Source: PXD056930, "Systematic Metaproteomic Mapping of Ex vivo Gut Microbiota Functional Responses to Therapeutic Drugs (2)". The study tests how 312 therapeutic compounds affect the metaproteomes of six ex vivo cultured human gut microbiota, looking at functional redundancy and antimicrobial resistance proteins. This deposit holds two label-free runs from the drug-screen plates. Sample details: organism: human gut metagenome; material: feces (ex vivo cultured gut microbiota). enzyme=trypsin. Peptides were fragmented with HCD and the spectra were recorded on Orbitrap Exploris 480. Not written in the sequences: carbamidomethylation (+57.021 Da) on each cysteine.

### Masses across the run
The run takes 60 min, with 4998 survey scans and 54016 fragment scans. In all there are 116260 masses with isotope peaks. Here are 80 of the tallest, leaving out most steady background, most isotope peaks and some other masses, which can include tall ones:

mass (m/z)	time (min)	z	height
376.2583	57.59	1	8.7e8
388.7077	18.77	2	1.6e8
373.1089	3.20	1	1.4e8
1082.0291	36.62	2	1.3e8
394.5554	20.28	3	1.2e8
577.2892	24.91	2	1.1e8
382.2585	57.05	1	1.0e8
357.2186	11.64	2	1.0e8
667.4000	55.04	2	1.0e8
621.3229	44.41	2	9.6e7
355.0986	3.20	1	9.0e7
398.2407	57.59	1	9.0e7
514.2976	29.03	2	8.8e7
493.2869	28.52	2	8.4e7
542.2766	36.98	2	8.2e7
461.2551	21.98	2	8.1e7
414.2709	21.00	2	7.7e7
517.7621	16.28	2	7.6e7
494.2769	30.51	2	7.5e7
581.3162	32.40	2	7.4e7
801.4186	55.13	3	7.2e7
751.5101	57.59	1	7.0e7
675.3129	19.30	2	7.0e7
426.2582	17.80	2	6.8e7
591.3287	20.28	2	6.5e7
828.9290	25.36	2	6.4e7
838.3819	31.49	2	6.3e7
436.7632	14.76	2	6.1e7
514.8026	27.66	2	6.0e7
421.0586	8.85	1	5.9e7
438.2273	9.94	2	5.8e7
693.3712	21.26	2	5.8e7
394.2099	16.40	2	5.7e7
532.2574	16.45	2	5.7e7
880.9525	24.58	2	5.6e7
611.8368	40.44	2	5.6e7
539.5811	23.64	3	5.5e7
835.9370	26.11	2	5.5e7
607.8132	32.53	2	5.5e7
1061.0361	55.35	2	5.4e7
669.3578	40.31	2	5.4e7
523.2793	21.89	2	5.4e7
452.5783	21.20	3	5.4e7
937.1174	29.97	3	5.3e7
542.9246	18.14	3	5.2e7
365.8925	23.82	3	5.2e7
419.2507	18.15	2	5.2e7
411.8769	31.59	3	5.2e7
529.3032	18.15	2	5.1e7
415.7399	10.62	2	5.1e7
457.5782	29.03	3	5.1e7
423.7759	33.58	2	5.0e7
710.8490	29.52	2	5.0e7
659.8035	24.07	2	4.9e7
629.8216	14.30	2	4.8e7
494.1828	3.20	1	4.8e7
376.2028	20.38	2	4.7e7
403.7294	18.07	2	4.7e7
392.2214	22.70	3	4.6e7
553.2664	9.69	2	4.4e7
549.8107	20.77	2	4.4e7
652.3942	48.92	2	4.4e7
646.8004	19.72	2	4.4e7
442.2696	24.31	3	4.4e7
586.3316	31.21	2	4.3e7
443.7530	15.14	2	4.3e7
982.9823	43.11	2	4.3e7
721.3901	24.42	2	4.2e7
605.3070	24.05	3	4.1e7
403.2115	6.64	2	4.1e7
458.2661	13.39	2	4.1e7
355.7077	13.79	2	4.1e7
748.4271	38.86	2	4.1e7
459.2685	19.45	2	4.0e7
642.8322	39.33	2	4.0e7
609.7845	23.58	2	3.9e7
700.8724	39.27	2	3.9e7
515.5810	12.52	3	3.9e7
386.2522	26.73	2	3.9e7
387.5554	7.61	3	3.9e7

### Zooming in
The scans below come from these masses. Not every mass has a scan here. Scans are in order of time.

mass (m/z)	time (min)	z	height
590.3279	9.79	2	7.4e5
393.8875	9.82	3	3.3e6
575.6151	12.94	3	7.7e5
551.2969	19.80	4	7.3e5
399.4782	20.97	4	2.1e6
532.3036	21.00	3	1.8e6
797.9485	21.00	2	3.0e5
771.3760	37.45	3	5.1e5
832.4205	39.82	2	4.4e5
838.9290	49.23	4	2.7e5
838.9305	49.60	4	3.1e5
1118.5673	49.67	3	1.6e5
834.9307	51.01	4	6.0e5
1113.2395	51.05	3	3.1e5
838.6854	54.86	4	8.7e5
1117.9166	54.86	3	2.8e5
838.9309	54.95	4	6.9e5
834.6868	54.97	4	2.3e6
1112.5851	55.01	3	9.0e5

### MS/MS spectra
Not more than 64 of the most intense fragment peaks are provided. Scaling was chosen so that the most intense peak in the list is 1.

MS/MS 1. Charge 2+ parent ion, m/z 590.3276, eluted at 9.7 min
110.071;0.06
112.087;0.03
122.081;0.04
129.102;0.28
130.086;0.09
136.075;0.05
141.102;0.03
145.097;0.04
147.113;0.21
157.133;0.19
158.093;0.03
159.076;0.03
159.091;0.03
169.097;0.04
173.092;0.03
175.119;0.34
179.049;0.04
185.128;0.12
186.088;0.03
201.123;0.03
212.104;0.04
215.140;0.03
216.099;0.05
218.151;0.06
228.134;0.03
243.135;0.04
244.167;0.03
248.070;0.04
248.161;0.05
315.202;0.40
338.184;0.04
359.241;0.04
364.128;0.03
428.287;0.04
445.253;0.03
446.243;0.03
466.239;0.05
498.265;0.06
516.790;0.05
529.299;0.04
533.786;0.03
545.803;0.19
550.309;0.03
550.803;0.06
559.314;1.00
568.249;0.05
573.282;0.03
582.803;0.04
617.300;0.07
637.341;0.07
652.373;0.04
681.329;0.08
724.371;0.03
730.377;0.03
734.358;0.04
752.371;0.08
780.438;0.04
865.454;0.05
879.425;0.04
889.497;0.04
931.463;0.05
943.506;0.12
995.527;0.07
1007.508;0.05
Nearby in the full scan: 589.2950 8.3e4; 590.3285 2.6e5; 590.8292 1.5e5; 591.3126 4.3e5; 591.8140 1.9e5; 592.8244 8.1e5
Proposed peptide: LASQQSHIPAK
Probability correct: 99%
Peak labels:
110.071 Imm-H
129.102 y1-H2O
130.086 y1-NH3
147.113 y1
157.133 a2
185.128 b2
201.123 y2-NH3
218.151 y2
244.167 a3
315.202 y3
338.184 internal SHI
428.287 y4
446.243 y8-NH3 2+
466.239 internal QSHI
498.265 y9 2+
533.786 y10 2+
652.373 y6
724.371 a7
734.358 b7-H2O
752.371 b7
780.438 y7
865.454 b8
995.527 y9

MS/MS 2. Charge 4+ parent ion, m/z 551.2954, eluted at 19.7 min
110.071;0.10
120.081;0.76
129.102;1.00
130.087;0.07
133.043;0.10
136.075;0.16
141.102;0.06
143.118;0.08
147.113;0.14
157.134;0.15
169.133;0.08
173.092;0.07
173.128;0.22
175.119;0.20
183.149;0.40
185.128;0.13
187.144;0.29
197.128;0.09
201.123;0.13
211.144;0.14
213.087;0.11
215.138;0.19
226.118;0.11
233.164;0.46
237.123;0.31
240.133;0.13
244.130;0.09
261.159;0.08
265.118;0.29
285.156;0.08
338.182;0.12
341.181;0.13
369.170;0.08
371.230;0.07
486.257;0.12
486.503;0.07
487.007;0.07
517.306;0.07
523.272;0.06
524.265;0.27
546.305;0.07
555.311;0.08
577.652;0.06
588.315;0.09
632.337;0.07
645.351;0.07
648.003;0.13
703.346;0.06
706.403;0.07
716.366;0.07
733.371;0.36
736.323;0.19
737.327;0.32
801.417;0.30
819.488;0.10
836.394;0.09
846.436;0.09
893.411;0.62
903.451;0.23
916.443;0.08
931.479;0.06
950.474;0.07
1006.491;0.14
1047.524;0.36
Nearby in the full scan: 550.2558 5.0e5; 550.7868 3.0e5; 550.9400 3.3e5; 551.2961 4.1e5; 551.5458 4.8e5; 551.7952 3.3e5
Proposed peptide: IFPDKPVTEKPAETR[Methyl]MGSGK
Probability correct: 20%
Lower-ranked matches: IFPDKPVTEKPAE[Methyl]TRMGSGK [15%]
Peak labels (top candidate):
120.081 Imm-F
129.102 y1-H2O
130.087 y1-NH3
147.113 y1
233.164 a2
261.159 b2
341.181 b6-NH3 2+
486.257 y18 4+
486.503 y18 4+ M+1
524.265 y10 2+
555.311 internal PVTEK
588.315 y11 2+
648.003 y18 3+
733.371 y7-NH3
801.417 y15 2+
950.474 y9
1047.524 y10

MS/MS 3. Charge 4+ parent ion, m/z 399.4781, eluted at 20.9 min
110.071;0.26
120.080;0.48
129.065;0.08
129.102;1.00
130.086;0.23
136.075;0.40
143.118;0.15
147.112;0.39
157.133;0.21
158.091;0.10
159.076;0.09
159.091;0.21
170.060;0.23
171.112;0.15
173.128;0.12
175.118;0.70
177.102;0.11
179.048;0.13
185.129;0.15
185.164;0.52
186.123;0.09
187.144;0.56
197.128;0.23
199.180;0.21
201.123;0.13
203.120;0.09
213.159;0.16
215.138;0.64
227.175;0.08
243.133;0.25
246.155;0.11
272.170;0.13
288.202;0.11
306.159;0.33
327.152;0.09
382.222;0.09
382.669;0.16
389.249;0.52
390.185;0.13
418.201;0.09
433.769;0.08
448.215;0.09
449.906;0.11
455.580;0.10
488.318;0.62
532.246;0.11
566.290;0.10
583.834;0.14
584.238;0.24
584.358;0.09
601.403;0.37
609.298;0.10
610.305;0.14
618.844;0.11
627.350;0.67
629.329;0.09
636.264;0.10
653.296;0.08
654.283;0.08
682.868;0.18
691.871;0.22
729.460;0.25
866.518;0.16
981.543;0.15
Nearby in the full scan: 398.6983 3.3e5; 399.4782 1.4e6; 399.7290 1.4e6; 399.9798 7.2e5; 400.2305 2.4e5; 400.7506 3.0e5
Proposed peptide: VLESGKDHQIVTLR
Probability correct: 99%
Peak labels:
110.071 Imm-H
158.091 y1-NH3
175.118 y1
185.164 a2
186.123 y3-H2O 2+
213.159 b2
288.202 y2
389.249 y3
488.318 y4
583.834 y10 2+
601.403 y5
627.350 y11 2+
682.868 y12-H2O 2+
691.871 y12 2+
729.460 y6
866.518 y7
981.543 y8

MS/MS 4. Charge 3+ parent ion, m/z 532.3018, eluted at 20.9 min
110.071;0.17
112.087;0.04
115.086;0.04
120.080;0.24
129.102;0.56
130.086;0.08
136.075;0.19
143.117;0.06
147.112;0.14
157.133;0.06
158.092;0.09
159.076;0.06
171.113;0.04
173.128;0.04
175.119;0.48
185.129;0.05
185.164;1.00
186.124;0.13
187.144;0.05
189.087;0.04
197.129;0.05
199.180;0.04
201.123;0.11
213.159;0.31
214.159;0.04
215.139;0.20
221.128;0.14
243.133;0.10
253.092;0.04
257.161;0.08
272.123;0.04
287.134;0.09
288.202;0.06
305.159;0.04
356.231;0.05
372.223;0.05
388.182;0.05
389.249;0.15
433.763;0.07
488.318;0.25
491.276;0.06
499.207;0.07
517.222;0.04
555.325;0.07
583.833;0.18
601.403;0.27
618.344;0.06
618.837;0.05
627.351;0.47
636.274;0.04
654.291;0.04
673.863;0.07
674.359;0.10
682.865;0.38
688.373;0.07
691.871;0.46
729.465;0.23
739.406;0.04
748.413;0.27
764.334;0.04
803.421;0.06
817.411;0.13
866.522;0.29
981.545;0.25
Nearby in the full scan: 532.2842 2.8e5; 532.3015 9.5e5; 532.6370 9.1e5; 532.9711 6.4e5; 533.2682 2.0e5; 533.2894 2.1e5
Same neutral mass as scan 3, in a different charge state and at about the same time. The peaks in common include scan 3's y4, y5, y6, y7, y8, y10 2+, y11 2+ and y12 2+.
Proposed peptide: VLESGKDHQIVTLR
Probability correct: 99%
Peak labels:
110.071 Imm-H
112.087 Imm-R-NH3
158.092 y1-NH3
173.128 internal VT-CO
175.119 y1
185.164 a2
186.124 y3-H2O 2+
187.144 internal TL-CO
197.129 internal TL-H2O
201.123 internal VT
213.159 b2
215.139 internal TL
243.133 internal LE
253.092 internal DH
288.202 y2
356.231 y6-H2O 2+
372.223 y3-NH3
388.182 internal SGKD
389.249 y3
433.763 y7 2+
488.318 y4
491.276 y8 2+
555.325 y9 2+
583.833 y10 2+
601.403 y5
618.344 y11-H2O 2+
618.837 y11-NH3 2+
627.351 y11 2+
682.865 y12-H2O 2+
691.871 y12 2+
729.465 y6
739.406 y13-H2O 2+
748.413 y13 2+
866.522 y7
981.545 y8

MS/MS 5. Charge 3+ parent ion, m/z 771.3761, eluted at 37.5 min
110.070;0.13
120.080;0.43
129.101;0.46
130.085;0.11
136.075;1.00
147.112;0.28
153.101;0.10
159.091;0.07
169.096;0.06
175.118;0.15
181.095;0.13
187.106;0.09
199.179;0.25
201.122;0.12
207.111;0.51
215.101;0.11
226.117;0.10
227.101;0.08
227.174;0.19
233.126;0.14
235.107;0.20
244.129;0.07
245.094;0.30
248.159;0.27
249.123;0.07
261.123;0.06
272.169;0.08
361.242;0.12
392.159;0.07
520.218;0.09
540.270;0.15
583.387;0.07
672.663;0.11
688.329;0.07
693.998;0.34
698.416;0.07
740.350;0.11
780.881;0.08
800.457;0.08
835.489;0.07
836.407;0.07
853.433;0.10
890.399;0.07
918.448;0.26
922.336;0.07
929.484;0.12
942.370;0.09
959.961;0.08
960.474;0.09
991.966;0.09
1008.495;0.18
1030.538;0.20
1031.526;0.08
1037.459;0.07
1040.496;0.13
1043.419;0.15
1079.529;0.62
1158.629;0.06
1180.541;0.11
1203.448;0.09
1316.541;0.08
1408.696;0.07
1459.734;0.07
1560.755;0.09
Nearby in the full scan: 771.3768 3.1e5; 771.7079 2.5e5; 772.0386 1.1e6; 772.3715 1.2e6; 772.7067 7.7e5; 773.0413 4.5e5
Proposed peptide: PYNEETGITEDDIHDVVLPR
Probability correct: 75%
Peak labels:
110.070 Imm-H
136.075 Imm-Y
175.118 y1
233.126 a2
261.123 b2
272.169 y2
583.387 y5
698.416 y6
960.474 y17-H2O 2+
1408.696 y12

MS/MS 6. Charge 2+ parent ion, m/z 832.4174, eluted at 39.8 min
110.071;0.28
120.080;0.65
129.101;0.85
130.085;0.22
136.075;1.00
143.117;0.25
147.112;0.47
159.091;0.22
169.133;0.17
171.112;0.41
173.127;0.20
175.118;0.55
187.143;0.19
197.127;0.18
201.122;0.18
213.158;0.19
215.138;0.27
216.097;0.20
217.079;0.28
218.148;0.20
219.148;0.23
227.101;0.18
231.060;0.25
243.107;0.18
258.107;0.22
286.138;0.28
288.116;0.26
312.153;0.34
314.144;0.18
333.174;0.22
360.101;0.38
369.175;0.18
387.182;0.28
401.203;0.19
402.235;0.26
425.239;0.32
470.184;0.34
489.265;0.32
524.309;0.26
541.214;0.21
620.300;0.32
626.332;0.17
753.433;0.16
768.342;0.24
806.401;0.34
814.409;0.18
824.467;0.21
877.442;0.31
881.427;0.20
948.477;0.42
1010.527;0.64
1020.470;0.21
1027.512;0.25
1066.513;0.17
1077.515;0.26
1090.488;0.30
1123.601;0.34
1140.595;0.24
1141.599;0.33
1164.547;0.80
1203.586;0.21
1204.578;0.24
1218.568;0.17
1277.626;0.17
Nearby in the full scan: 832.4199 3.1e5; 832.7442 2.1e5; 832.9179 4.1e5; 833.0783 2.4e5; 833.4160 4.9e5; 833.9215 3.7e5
Proposed peptide: VADTLSEAASVMGVDAK
Probability correct: 99%
Peak labels:
129.101 y1-H2O
130.085 y1-NH3
143.117 a2
147.112 y1
171.112 b2
201.122 y2-NH3
218.148 y2
286.138 b3
288.116 internal ADT
333.174 y3
369.175 b4-H2O
387.182 b4
401.203 internal ADTL
489.265 y5
620.300 y6
806.401 y8
877.442 y9
948.477 y10
1077.515 y11
1164.547 y12
1277.626 y13

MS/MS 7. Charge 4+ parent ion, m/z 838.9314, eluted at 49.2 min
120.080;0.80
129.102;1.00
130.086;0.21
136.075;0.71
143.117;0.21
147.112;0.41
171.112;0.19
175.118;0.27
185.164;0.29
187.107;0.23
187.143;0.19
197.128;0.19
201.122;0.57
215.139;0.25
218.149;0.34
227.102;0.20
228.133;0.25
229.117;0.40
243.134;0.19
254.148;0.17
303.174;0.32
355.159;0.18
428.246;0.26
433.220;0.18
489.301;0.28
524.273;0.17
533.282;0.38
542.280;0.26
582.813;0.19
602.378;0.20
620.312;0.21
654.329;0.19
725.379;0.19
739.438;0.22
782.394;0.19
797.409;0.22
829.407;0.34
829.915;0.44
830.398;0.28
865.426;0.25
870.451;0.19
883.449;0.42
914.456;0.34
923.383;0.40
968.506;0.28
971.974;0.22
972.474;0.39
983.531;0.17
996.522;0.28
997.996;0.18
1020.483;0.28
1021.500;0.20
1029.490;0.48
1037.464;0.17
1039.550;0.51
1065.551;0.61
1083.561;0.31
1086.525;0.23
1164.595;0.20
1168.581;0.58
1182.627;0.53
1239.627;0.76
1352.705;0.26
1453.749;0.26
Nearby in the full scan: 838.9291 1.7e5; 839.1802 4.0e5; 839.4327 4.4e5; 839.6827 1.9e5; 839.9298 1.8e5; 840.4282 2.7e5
Proposed peptide: IKADPEAGTLSVIDN[Deamidated]GIGM[Oxidation]TLAEANDHLGTIAK
Probability correct: 98%
Peak labels:
129.102 y1-H2O
130.086 y1-NH3
143.117 internal GI-CO
147.112 y1
171.112 internal GI
187.107 internal SV
187.143 internal TL-CO
197.128 internal TL-H2O
201.122 y2-NH3
215.139 internal TL
218.149 y2
227.102 internal PE
228.133 internal GIG
229.117 internal ID
254.148 b5-H2O 2+
355.159 internal PEAG
428.246 b4
433.220 b9-H2O 2+
489.301 y5
533.282 b11-H2O 2+
542.280 b11 2+
582.813 b12-H2O 2+
602.378 y6
620.312 y12 2+
654.329 b6
725.379 b7
739.438 y7
782.394 b8
797.409 y16-CH4SO 2+
829.407 y16 2+
829.915 y16 2+ M+1
865.426 b9-H2O
883.449 b9
914.456 y18 2+
968.506 y9
971.974 y19 2+
972.474 y19 2+ M+1
996.522 b10
1020.483 y20-H2O 2+
1029.490 y20 2+
1039.550 y10
1065.551 b11-H2O
1083.561 b11
1164.595 b12-H2O
1168.581 y11
1182.627 b12
1239.627 y12
1352.705 y13
1453.749 y14

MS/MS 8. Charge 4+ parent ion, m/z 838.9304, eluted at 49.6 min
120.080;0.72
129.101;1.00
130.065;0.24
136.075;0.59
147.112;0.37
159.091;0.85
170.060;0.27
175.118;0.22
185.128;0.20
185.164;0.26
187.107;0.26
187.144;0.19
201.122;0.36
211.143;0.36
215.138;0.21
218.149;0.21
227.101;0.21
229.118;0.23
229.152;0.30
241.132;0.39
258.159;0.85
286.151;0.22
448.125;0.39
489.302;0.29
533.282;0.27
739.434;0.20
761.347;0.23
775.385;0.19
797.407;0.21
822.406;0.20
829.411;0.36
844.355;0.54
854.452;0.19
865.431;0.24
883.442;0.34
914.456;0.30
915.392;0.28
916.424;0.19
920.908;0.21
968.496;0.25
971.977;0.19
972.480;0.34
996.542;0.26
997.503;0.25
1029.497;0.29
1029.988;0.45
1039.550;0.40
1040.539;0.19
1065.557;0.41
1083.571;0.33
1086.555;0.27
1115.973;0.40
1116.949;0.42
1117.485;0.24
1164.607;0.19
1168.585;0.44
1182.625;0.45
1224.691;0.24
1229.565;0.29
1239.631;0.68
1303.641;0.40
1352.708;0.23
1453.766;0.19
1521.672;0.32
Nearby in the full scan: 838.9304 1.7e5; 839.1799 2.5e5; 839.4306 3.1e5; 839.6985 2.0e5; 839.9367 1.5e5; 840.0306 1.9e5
Same precursor as scan 7 and at about the same time. Shared peaks include that scan's y11, y12, y13, y14, y16 2+, y18 2+, y19 2+ and y20 2+.
Proposed peptide: IKADPEAGTLSVIDN[Deamidated]GIGM[Oxidation]TLAEANDHLGTIAK
Probability correct: 98%
Peak labels:
129.101 y1-H2O
147.112 y1
201.122 y2-NH3
218.149 y2
489.302 y5
533.282 b11-H2O 2+
739.434 y7
797.407 y16-CH4SO 2+
829.411 y16 2+
865.431 b9-H2O
883.442 b9
914.456 y18 2+
971.977 y19 2+
972.480 y19 2+ M+1
996.542 b10
1029.497 y20 2+
1039.550 y10
1065.557 b11-H2O
1083.571 b11
1164.607 b12-H2O
1168.585 y11
1182.625 b12
1239.631 y12
1352.708 y13
1453.766 y14

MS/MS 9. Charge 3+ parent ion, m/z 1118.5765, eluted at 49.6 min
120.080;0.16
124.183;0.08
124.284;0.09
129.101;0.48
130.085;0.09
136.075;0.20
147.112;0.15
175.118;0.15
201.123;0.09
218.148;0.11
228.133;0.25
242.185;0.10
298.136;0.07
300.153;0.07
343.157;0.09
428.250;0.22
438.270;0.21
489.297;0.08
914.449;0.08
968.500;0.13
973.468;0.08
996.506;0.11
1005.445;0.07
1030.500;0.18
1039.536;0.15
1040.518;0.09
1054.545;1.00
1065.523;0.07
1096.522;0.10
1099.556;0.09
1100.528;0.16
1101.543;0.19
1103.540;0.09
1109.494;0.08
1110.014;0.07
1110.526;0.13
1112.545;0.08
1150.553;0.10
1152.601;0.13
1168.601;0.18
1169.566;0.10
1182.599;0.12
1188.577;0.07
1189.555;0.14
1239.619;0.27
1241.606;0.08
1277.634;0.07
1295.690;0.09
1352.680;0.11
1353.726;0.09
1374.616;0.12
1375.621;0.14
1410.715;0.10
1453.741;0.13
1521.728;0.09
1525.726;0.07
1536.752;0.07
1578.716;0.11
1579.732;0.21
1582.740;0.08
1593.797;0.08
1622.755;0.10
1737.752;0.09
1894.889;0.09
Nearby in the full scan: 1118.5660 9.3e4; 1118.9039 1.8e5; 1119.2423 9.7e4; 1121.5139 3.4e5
Proposed peptide: IKADPEAGTLSVIDNGIGM[Oxidation]TLAEANDHLGTIAK isolated at M+2
Probability correct: 60%
Lower-ranked matches: IKADPEAGTLSVIDN[Deamidated]GIGM[Oxidation]TLAEANDHLGTIAK isolated at M+1 [25%]
Peak labels (top candidate):
129.101 y1-H2O
130.085 y1-NH3
147.112 y1
201.123 y2-NH3
218.148 y2
228.133 internal GIG
242.185 b2
298.136 internal PEA
343.157 internal IDN
428.250 b4
489.297 y5
914.449 y18 2+
968.500 y9
1039.536 y10
1150.553 y11-H2O
1168.601 y11
1169.566 y23-H2O 2+
1239.619 y12
1295.690 b13
1352.680 y13
1410.715 b14
1453.741 y14

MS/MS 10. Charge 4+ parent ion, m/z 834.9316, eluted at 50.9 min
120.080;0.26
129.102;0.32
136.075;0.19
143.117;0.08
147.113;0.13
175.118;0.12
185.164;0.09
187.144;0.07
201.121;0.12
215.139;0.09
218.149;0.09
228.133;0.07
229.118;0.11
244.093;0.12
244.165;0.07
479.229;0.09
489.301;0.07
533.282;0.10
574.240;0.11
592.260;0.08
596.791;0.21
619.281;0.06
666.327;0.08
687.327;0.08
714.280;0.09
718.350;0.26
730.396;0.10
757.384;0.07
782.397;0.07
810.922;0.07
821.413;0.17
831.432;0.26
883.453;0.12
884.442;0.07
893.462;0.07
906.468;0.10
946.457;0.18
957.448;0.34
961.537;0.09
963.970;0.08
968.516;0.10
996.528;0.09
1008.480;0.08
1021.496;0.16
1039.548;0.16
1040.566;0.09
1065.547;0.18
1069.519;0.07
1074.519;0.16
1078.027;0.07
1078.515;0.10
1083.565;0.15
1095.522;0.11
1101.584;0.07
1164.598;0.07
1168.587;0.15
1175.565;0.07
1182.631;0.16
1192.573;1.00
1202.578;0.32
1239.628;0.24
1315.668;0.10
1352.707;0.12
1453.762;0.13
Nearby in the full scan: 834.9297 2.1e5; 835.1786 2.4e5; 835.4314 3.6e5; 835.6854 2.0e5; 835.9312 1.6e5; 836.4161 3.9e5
Against scan 8, this peptide measures about 16.00 Da lighter. Recurring here: scan 8's y1, y2, y5, y10, y11, y12, y13 and y14. Moved by the same mass, divided by the ion's charge: that scan's y16 2+ to 821.413, y18 2+ to 906.468, y19 2+ to 963.970, y20 2+ to 1021.496.
Proposed peptide: IKADPEAGTLSVIDN[Deamidated]GIGMTLAEANDHLGTIAK
Probability correct: 90%
Peak labels:
129.102 y1-H2O
147.113 y1
201.121 y2-NH3
218.149 y2
228.133 internal GIG
489.301 y5
533.282 b11-H2O 2+
782.397 b8
821.413 y16 2+
883.453 b9
906.468 y18 2+
963.970 y19 2+
968.516 y9
996.528 b10
1021.496 y20 2+
1039.548 y10
1065.547 b11-H2O
1069.519 y21-NH3 2+
1078.027 y21 2+
1083.565 b11
1168.587 y11
1182.631 b12
1239.628 y12
1352.707 y13
1453.762 y14

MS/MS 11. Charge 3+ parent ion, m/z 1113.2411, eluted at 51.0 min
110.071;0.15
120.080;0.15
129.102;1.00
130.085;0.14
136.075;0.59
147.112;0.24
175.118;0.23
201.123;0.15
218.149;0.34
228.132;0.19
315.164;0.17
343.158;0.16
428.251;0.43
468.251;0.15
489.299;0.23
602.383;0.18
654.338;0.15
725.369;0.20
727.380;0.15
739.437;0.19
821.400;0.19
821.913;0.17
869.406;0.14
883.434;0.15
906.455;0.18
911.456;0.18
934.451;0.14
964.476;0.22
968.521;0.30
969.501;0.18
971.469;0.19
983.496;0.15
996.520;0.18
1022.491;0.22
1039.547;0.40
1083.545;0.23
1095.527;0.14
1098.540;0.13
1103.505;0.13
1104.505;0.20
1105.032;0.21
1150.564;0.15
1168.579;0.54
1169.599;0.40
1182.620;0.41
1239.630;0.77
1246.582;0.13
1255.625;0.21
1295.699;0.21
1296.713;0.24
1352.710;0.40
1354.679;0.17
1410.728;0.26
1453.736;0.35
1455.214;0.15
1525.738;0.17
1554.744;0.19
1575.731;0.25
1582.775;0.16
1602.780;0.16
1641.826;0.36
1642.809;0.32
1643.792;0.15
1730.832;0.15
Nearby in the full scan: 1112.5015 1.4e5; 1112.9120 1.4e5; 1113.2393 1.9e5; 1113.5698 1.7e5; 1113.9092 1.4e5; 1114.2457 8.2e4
Proposed peptide: IKADPEAGTLSVIDN[Deamidated]GIGMTLAEANDHLGTIAK isolated at M+1
Probability correct: 90%
Peak labels:
110.071 Imm-H
129.102 y1-H2O
130.085 y1-NH3
147.112 y1
201.123 y2-NH3
218.149 y2
228.132 internal GIG
315.164 internal KAD
343.158 internal N[Deamidated]GIG
428.251 b4
489.299 y5
602.383 y6
654.338 b6
725.369 b7
727.380 y14 2+
739.437 y7
821.400 y16 2+
883.434 b9
906.455 y18 2+
968.521 y9
996.520 b10
1039.547 y10
1083.545 b11
1150.564 y11-H2O
1168.579 y11
1182.620 b12
1239.630 y12
1295.699 b13
1296.713 b13 M+1
1352.710 y13
1410.728 b14
1453.736 y14
1455.214 y29 2+
1525.738 b15
1582.775 b16
1641.826 y16

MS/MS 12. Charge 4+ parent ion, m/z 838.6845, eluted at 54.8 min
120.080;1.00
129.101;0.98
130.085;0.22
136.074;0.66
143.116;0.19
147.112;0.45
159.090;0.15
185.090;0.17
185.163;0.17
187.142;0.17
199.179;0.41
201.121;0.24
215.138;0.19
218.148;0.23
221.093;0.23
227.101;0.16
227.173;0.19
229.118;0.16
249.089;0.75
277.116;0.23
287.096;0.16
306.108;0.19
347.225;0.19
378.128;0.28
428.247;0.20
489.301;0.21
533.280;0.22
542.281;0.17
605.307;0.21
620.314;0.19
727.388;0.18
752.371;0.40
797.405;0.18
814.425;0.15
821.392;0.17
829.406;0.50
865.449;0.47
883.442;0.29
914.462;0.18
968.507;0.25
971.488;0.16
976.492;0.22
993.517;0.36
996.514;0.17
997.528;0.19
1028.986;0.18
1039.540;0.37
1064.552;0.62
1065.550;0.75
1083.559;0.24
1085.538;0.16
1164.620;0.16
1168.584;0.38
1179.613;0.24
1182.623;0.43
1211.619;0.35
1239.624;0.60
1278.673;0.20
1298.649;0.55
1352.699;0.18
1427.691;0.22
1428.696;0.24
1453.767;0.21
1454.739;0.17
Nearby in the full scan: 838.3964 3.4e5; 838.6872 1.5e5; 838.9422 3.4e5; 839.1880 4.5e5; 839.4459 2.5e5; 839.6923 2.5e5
Compared with scan 8, the neutral mass is about 0.98 Da lighter. Recurring here: scan 8's y5, y10, y11, y12, y13, y14, y16 2+ and y18 2+. Moved by the same mass, divided by the ion's charge: scan 8's y19 2+ to 971.488, y20 2+ to 1028.986.
Proposed peptide: IKADPEAGTLSVIDNGIGM[Oxidation]TLAEANDHLGTIAK
Probability correct: 99%
Peak labels:
129.101 y1-H2O
130.085 y1-NH3
147.112 y1
187.142 internal TL-CO
201.121 y2-NH3
215.138 internal TL
218.148 y2
227.101 internal PE
229.118 internal ID
287.096 internal DNG
306.108 internal GM[Oxidation]T
428.247 b4
489.301 y5
533.280 b11-H2O 2+
542.281 b11 2+
620.314 y12 2+
727.388 y14 2+
797.405 y16-CH4SO 2+
829.406 y16 2+
883.442 b9
914.462 y18 2+
968.507 y9
971.488 y19 2+
996.514 b10
1028.986 y20 2+
1039.540 y10
1065.550 b11-H2O
1083.559 b11
1085.538 y21 2+
1164.620 b12-H2O
1168.584 y11
1182.623 b12
1239.624 y12
1278.673 b13-NH3
1352.699 y13
1453.767 y14
Probable second peptide in the scan: M[Oxidation]TESFAQLFEESLK (2+, m/z 838.39): b2 249.089, y3 347.225, b3 378.128, y5 605.307, y6 752.371, y8 993.517, y9 1064.552, y10 1211.619, y11 1298.649, y12 1427.691

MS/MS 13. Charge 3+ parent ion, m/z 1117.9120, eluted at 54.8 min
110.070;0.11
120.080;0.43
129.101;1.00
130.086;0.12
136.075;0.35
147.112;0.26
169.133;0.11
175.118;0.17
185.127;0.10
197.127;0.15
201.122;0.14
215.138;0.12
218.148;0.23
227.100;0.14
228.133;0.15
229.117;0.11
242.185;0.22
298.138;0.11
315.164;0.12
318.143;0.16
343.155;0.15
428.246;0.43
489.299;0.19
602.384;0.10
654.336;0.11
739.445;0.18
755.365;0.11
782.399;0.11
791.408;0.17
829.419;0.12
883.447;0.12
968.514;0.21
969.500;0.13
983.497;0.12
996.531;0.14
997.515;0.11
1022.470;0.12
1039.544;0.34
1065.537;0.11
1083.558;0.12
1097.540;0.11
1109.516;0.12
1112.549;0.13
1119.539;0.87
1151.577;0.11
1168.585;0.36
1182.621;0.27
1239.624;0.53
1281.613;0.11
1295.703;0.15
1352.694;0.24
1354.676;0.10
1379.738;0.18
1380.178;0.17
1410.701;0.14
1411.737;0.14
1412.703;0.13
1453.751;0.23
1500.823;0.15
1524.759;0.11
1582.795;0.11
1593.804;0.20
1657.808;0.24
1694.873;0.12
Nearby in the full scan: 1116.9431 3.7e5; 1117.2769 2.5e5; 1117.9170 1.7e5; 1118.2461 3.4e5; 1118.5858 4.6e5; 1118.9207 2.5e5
The same neutral mass as scan 12, at another charge and at about the same time. The peaks in common include that scan's y2, y5, y9, y10, y11, y12, y13 and y14.
Proposed peptide: IKADPEAGTLSVIDNGIGM[Oxidation]TLAEANDHLGTIAK
Probability correct: 99%
Peak labels:
110.070 Imm-H
129.101 y1-H2O
130.086 y1-NH3
147.112 y1
185.127 internal LA
197.127 internal TL-H2O
201.122 y2-NH3
215.138 internal TL
218.148 y2
227.100 internal PE
228.133 internal GIG
229.117 internal ID
242.185 b2
298.138 internal PEA
315.164 internal KAD
318.143 internal IGM[Oxidation]
428.246 b4
489.299 y5
602.384 y6
654.336 b6
739.445 y7
782.399 b8
791.408 b16 2+
883.447 b9
968.514 y9
996.531 b10
1039.544 y10
1065.537 b11-H2O
1083.558 b11
1168.585 y11
1182.621 b12
1239.624 y12
1295.703 b13
1352.694 y13
1453.751 y14
1524.759 b15
1582.795 y15-H2O
1593.804 y16-CH4SO
1657.808 y16
1694.873 b17

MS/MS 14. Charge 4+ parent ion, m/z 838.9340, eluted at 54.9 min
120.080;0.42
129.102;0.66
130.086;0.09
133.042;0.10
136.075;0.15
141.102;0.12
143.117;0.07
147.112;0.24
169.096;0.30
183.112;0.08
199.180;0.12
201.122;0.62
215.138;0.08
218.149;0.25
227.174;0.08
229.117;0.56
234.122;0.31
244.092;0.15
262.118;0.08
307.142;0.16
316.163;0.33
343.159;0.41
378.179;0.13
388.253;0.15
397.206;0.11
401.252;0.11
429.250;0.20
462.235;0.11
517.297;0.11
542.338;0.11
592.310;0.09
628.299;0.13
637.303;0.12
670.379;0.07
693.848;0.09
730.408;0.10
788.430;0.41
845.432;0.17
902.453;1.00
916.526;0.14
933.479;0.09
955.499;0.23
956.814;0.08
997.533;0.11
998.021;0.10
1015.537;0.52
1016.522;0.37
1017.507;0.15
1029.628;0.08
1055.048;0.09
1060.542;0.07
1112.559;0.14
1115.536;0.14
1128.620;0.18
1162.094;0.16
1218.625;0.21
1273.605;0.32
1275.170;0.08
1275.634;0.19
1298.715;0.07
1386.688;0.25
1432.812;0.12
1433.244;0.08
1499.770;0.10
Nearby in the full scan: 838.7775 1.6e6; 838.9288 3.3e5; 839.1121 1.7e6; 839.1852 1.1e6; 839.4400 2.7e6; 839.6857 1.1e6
Proposed peptide: unknown

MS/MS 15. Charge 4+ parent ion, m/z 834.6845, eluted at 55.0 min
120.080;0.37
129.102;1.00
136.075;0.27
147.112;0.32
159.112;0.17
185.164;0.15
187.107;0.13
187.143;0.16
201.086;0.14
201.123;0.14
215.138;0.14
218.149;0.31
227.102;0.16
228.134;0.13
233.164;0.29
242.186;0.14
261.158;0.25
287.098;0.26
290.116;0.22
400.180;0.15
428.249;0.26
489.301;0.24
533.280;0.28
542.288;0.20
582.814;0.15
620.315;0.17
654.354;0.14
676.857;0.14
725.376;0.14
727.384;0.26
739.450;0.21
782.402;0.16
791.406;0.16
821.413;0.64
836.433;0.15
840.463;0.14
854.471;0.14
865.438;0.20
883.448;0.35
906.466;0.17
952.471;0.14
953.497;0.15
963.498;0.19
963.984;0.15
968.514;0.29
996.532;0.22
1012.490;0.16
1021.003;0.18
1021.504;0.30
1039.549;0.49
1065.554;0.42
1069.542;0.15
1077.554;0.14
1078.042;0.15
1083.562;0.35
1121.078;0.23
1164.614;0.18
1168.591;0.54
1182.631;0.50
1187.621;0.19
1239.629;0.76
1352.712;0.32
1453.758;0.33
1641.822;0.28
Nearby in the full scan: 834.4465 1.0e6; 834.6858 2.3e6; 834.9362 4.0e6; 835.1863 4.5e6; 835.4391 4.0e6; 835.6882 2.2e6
Compared with scan 10, the neutral mass is about 0.99 Da lighter. The peaks in common include that scan's y9, y10, y11, y12, y13, y14, y16 2+ and y18 2+. Shifted by that mass, divided by the ion's charge: that scan's y20 2+ to 1021.003.
Proposed peptide: IKADPEAGTLSVIDNGIGMTLAEANDHLGTIAK
Probability correct: 99%
Peak labels:
129.102 y1-H2O
147.112 y1
159.112 internal SV-CO
187.107 internal SV
187.143 internal TL-CO
201.086 internal EA
201.123 y2-NH3
215.138 internal TL
218.149 y2
227.102 internal PE
228.134 internal GIG
242.186 b2
287.098 internal DNG
290.116 internal GMT
400.180 internal IDNG
428.249 b4
489.301 y5
533.280 b11-H2O 2+
542.288 b11 2+
582.814 b12-H2O 2+
620.315 y12 2+
676.857 y13 2+
725.376 b7
727.384 y14 2+
739.450 y7
782.402 b8
791.406 b16 2+
821.413 y16 2+
854.471 y8
865.438 b9-H2O
883.448 b9
906.466 y18 2+
968.514 y9
996.532 b10
1012.490 y20-NH3 2+
1021.003 y20 2+
1021.504 y20 2+ M+1
1039.549 y10
1065.554 b11-H2O
1083.562 b11
1164.614 b12-H2O
1168.591 y11
1182.631 b12
1239.629 y12
1352.712 y13
1453.758 y14
1641.822 y16

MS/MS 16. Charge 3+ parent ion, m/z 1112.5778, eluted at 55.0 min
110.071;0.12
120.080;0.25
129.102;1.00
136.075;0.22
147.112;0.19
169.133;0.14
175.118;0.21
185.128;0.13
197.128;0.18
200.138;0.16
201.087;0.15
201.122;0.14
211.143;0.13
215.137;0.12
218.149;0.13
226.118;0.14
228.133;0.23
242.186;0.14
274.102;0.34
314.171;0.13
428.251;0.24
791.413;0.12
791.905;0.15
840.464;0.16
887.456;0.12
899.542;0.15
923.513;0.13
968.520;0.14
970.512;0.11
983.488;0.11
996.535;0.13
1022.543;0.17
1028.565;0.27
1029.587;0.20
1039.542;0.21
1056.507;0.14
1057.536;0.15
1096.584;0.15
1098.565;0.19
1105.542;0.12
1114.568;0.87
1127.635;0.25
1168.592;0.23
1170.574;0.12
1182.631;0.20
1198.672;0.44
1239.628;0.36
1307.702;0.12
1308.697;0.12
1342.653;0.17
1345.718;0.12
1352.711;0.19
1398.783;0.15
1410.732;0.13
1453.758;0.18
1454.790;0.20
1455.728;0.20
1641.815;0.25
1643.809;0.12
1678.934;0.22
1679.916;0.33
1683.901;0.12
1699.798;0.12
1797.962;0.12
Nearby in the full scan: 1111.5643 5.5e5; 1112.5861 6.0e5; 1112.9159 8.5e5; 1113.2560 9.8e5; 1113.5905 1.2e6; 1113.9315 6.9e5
The same neutral mass as scan 15, at another charge and at about the same time. Recurring here: scan 15's y2, y9, y10, y11, y12, y13, y14 and y16.
Proposed peptide: IKADPEAGTLSVIDNGIGMTLAEANDHLGTIAK
Probability correct: 90%
Peak labels:
110.071 Imm-H
129.102 y1-H2O
147.112 y1
200.138 y2-H2O
201.122 y2-NH3
218.149 y2
228.133 internal GIG
242.186 b2
314.171 internal LAE
428.251 b4
791.413 b16 2+
968.520 y9
983.488 b20-H2O 2+
996.535 b10
1039.542 y10
1168.592 y11
1182.631 b12
1239.628 y12
1352.711 y13
1410.732 b14
1453.758 y14
1641.815 y16

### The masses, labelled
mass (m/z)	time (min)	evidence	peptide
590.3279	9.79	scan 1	LASQQSHIPAK
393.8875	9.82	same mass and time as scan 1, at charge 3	LASQQSHIPAK
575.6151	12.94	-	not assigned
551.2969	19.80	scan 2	IFPDKPVTEKPAETR[Methyl]MGSGK (only a guess)
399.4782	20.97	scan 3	VLESGKDHQIVTLR
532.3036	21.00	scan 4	VLESGKDHQIVTLR
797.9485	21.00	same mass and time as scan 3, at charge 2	VLESGKDHQIVTLR
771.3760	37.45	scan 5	PYNEETGITEDDIHDVVLPR (uncertain)
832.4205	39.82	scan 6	VADTLSEAASVMGVDAK
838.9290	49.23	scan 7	IKADPEAGTLSVIDN[Deamidated]GIGM[Oxidation]TLAEANDHLGTIAK
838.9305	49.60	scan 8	IKADPEAGTLSVIDN[Deamidated]GIGM[Oxidation]TLAEANDHLGTIAK
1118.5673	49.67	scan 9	IKADPEAGTLSVIDNGIGM[Oxidation]TLAEANDHLGTIAK isolated at M+2 (uncertain)
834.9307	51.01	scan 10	IKADPEAGTLSVIDN[Deamidated]GIGMTLAEANDHLGTIAK
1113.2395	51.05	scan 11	IKADPEAGTLSVIDN[Deamidated]GIGMTLAEANDHLGTIAK isolated at M+1
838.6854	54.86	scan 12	IKADPEAGTLSVIDNGIGM[Oxidation]TLAEANDHLGTIAK
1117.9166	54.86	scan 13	IKADPEAGTLSVIDNGIGM[Oxidation]TLAEANDHLGTIAK
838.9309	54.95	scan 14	not assigned
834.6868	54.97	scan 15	IKADPEAGTLSVIDNGIGMTLAEANDHLGTIAK
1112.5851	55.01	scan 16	IKADPEAGTLSVIDNGIGMTLAEANDHLGTIAK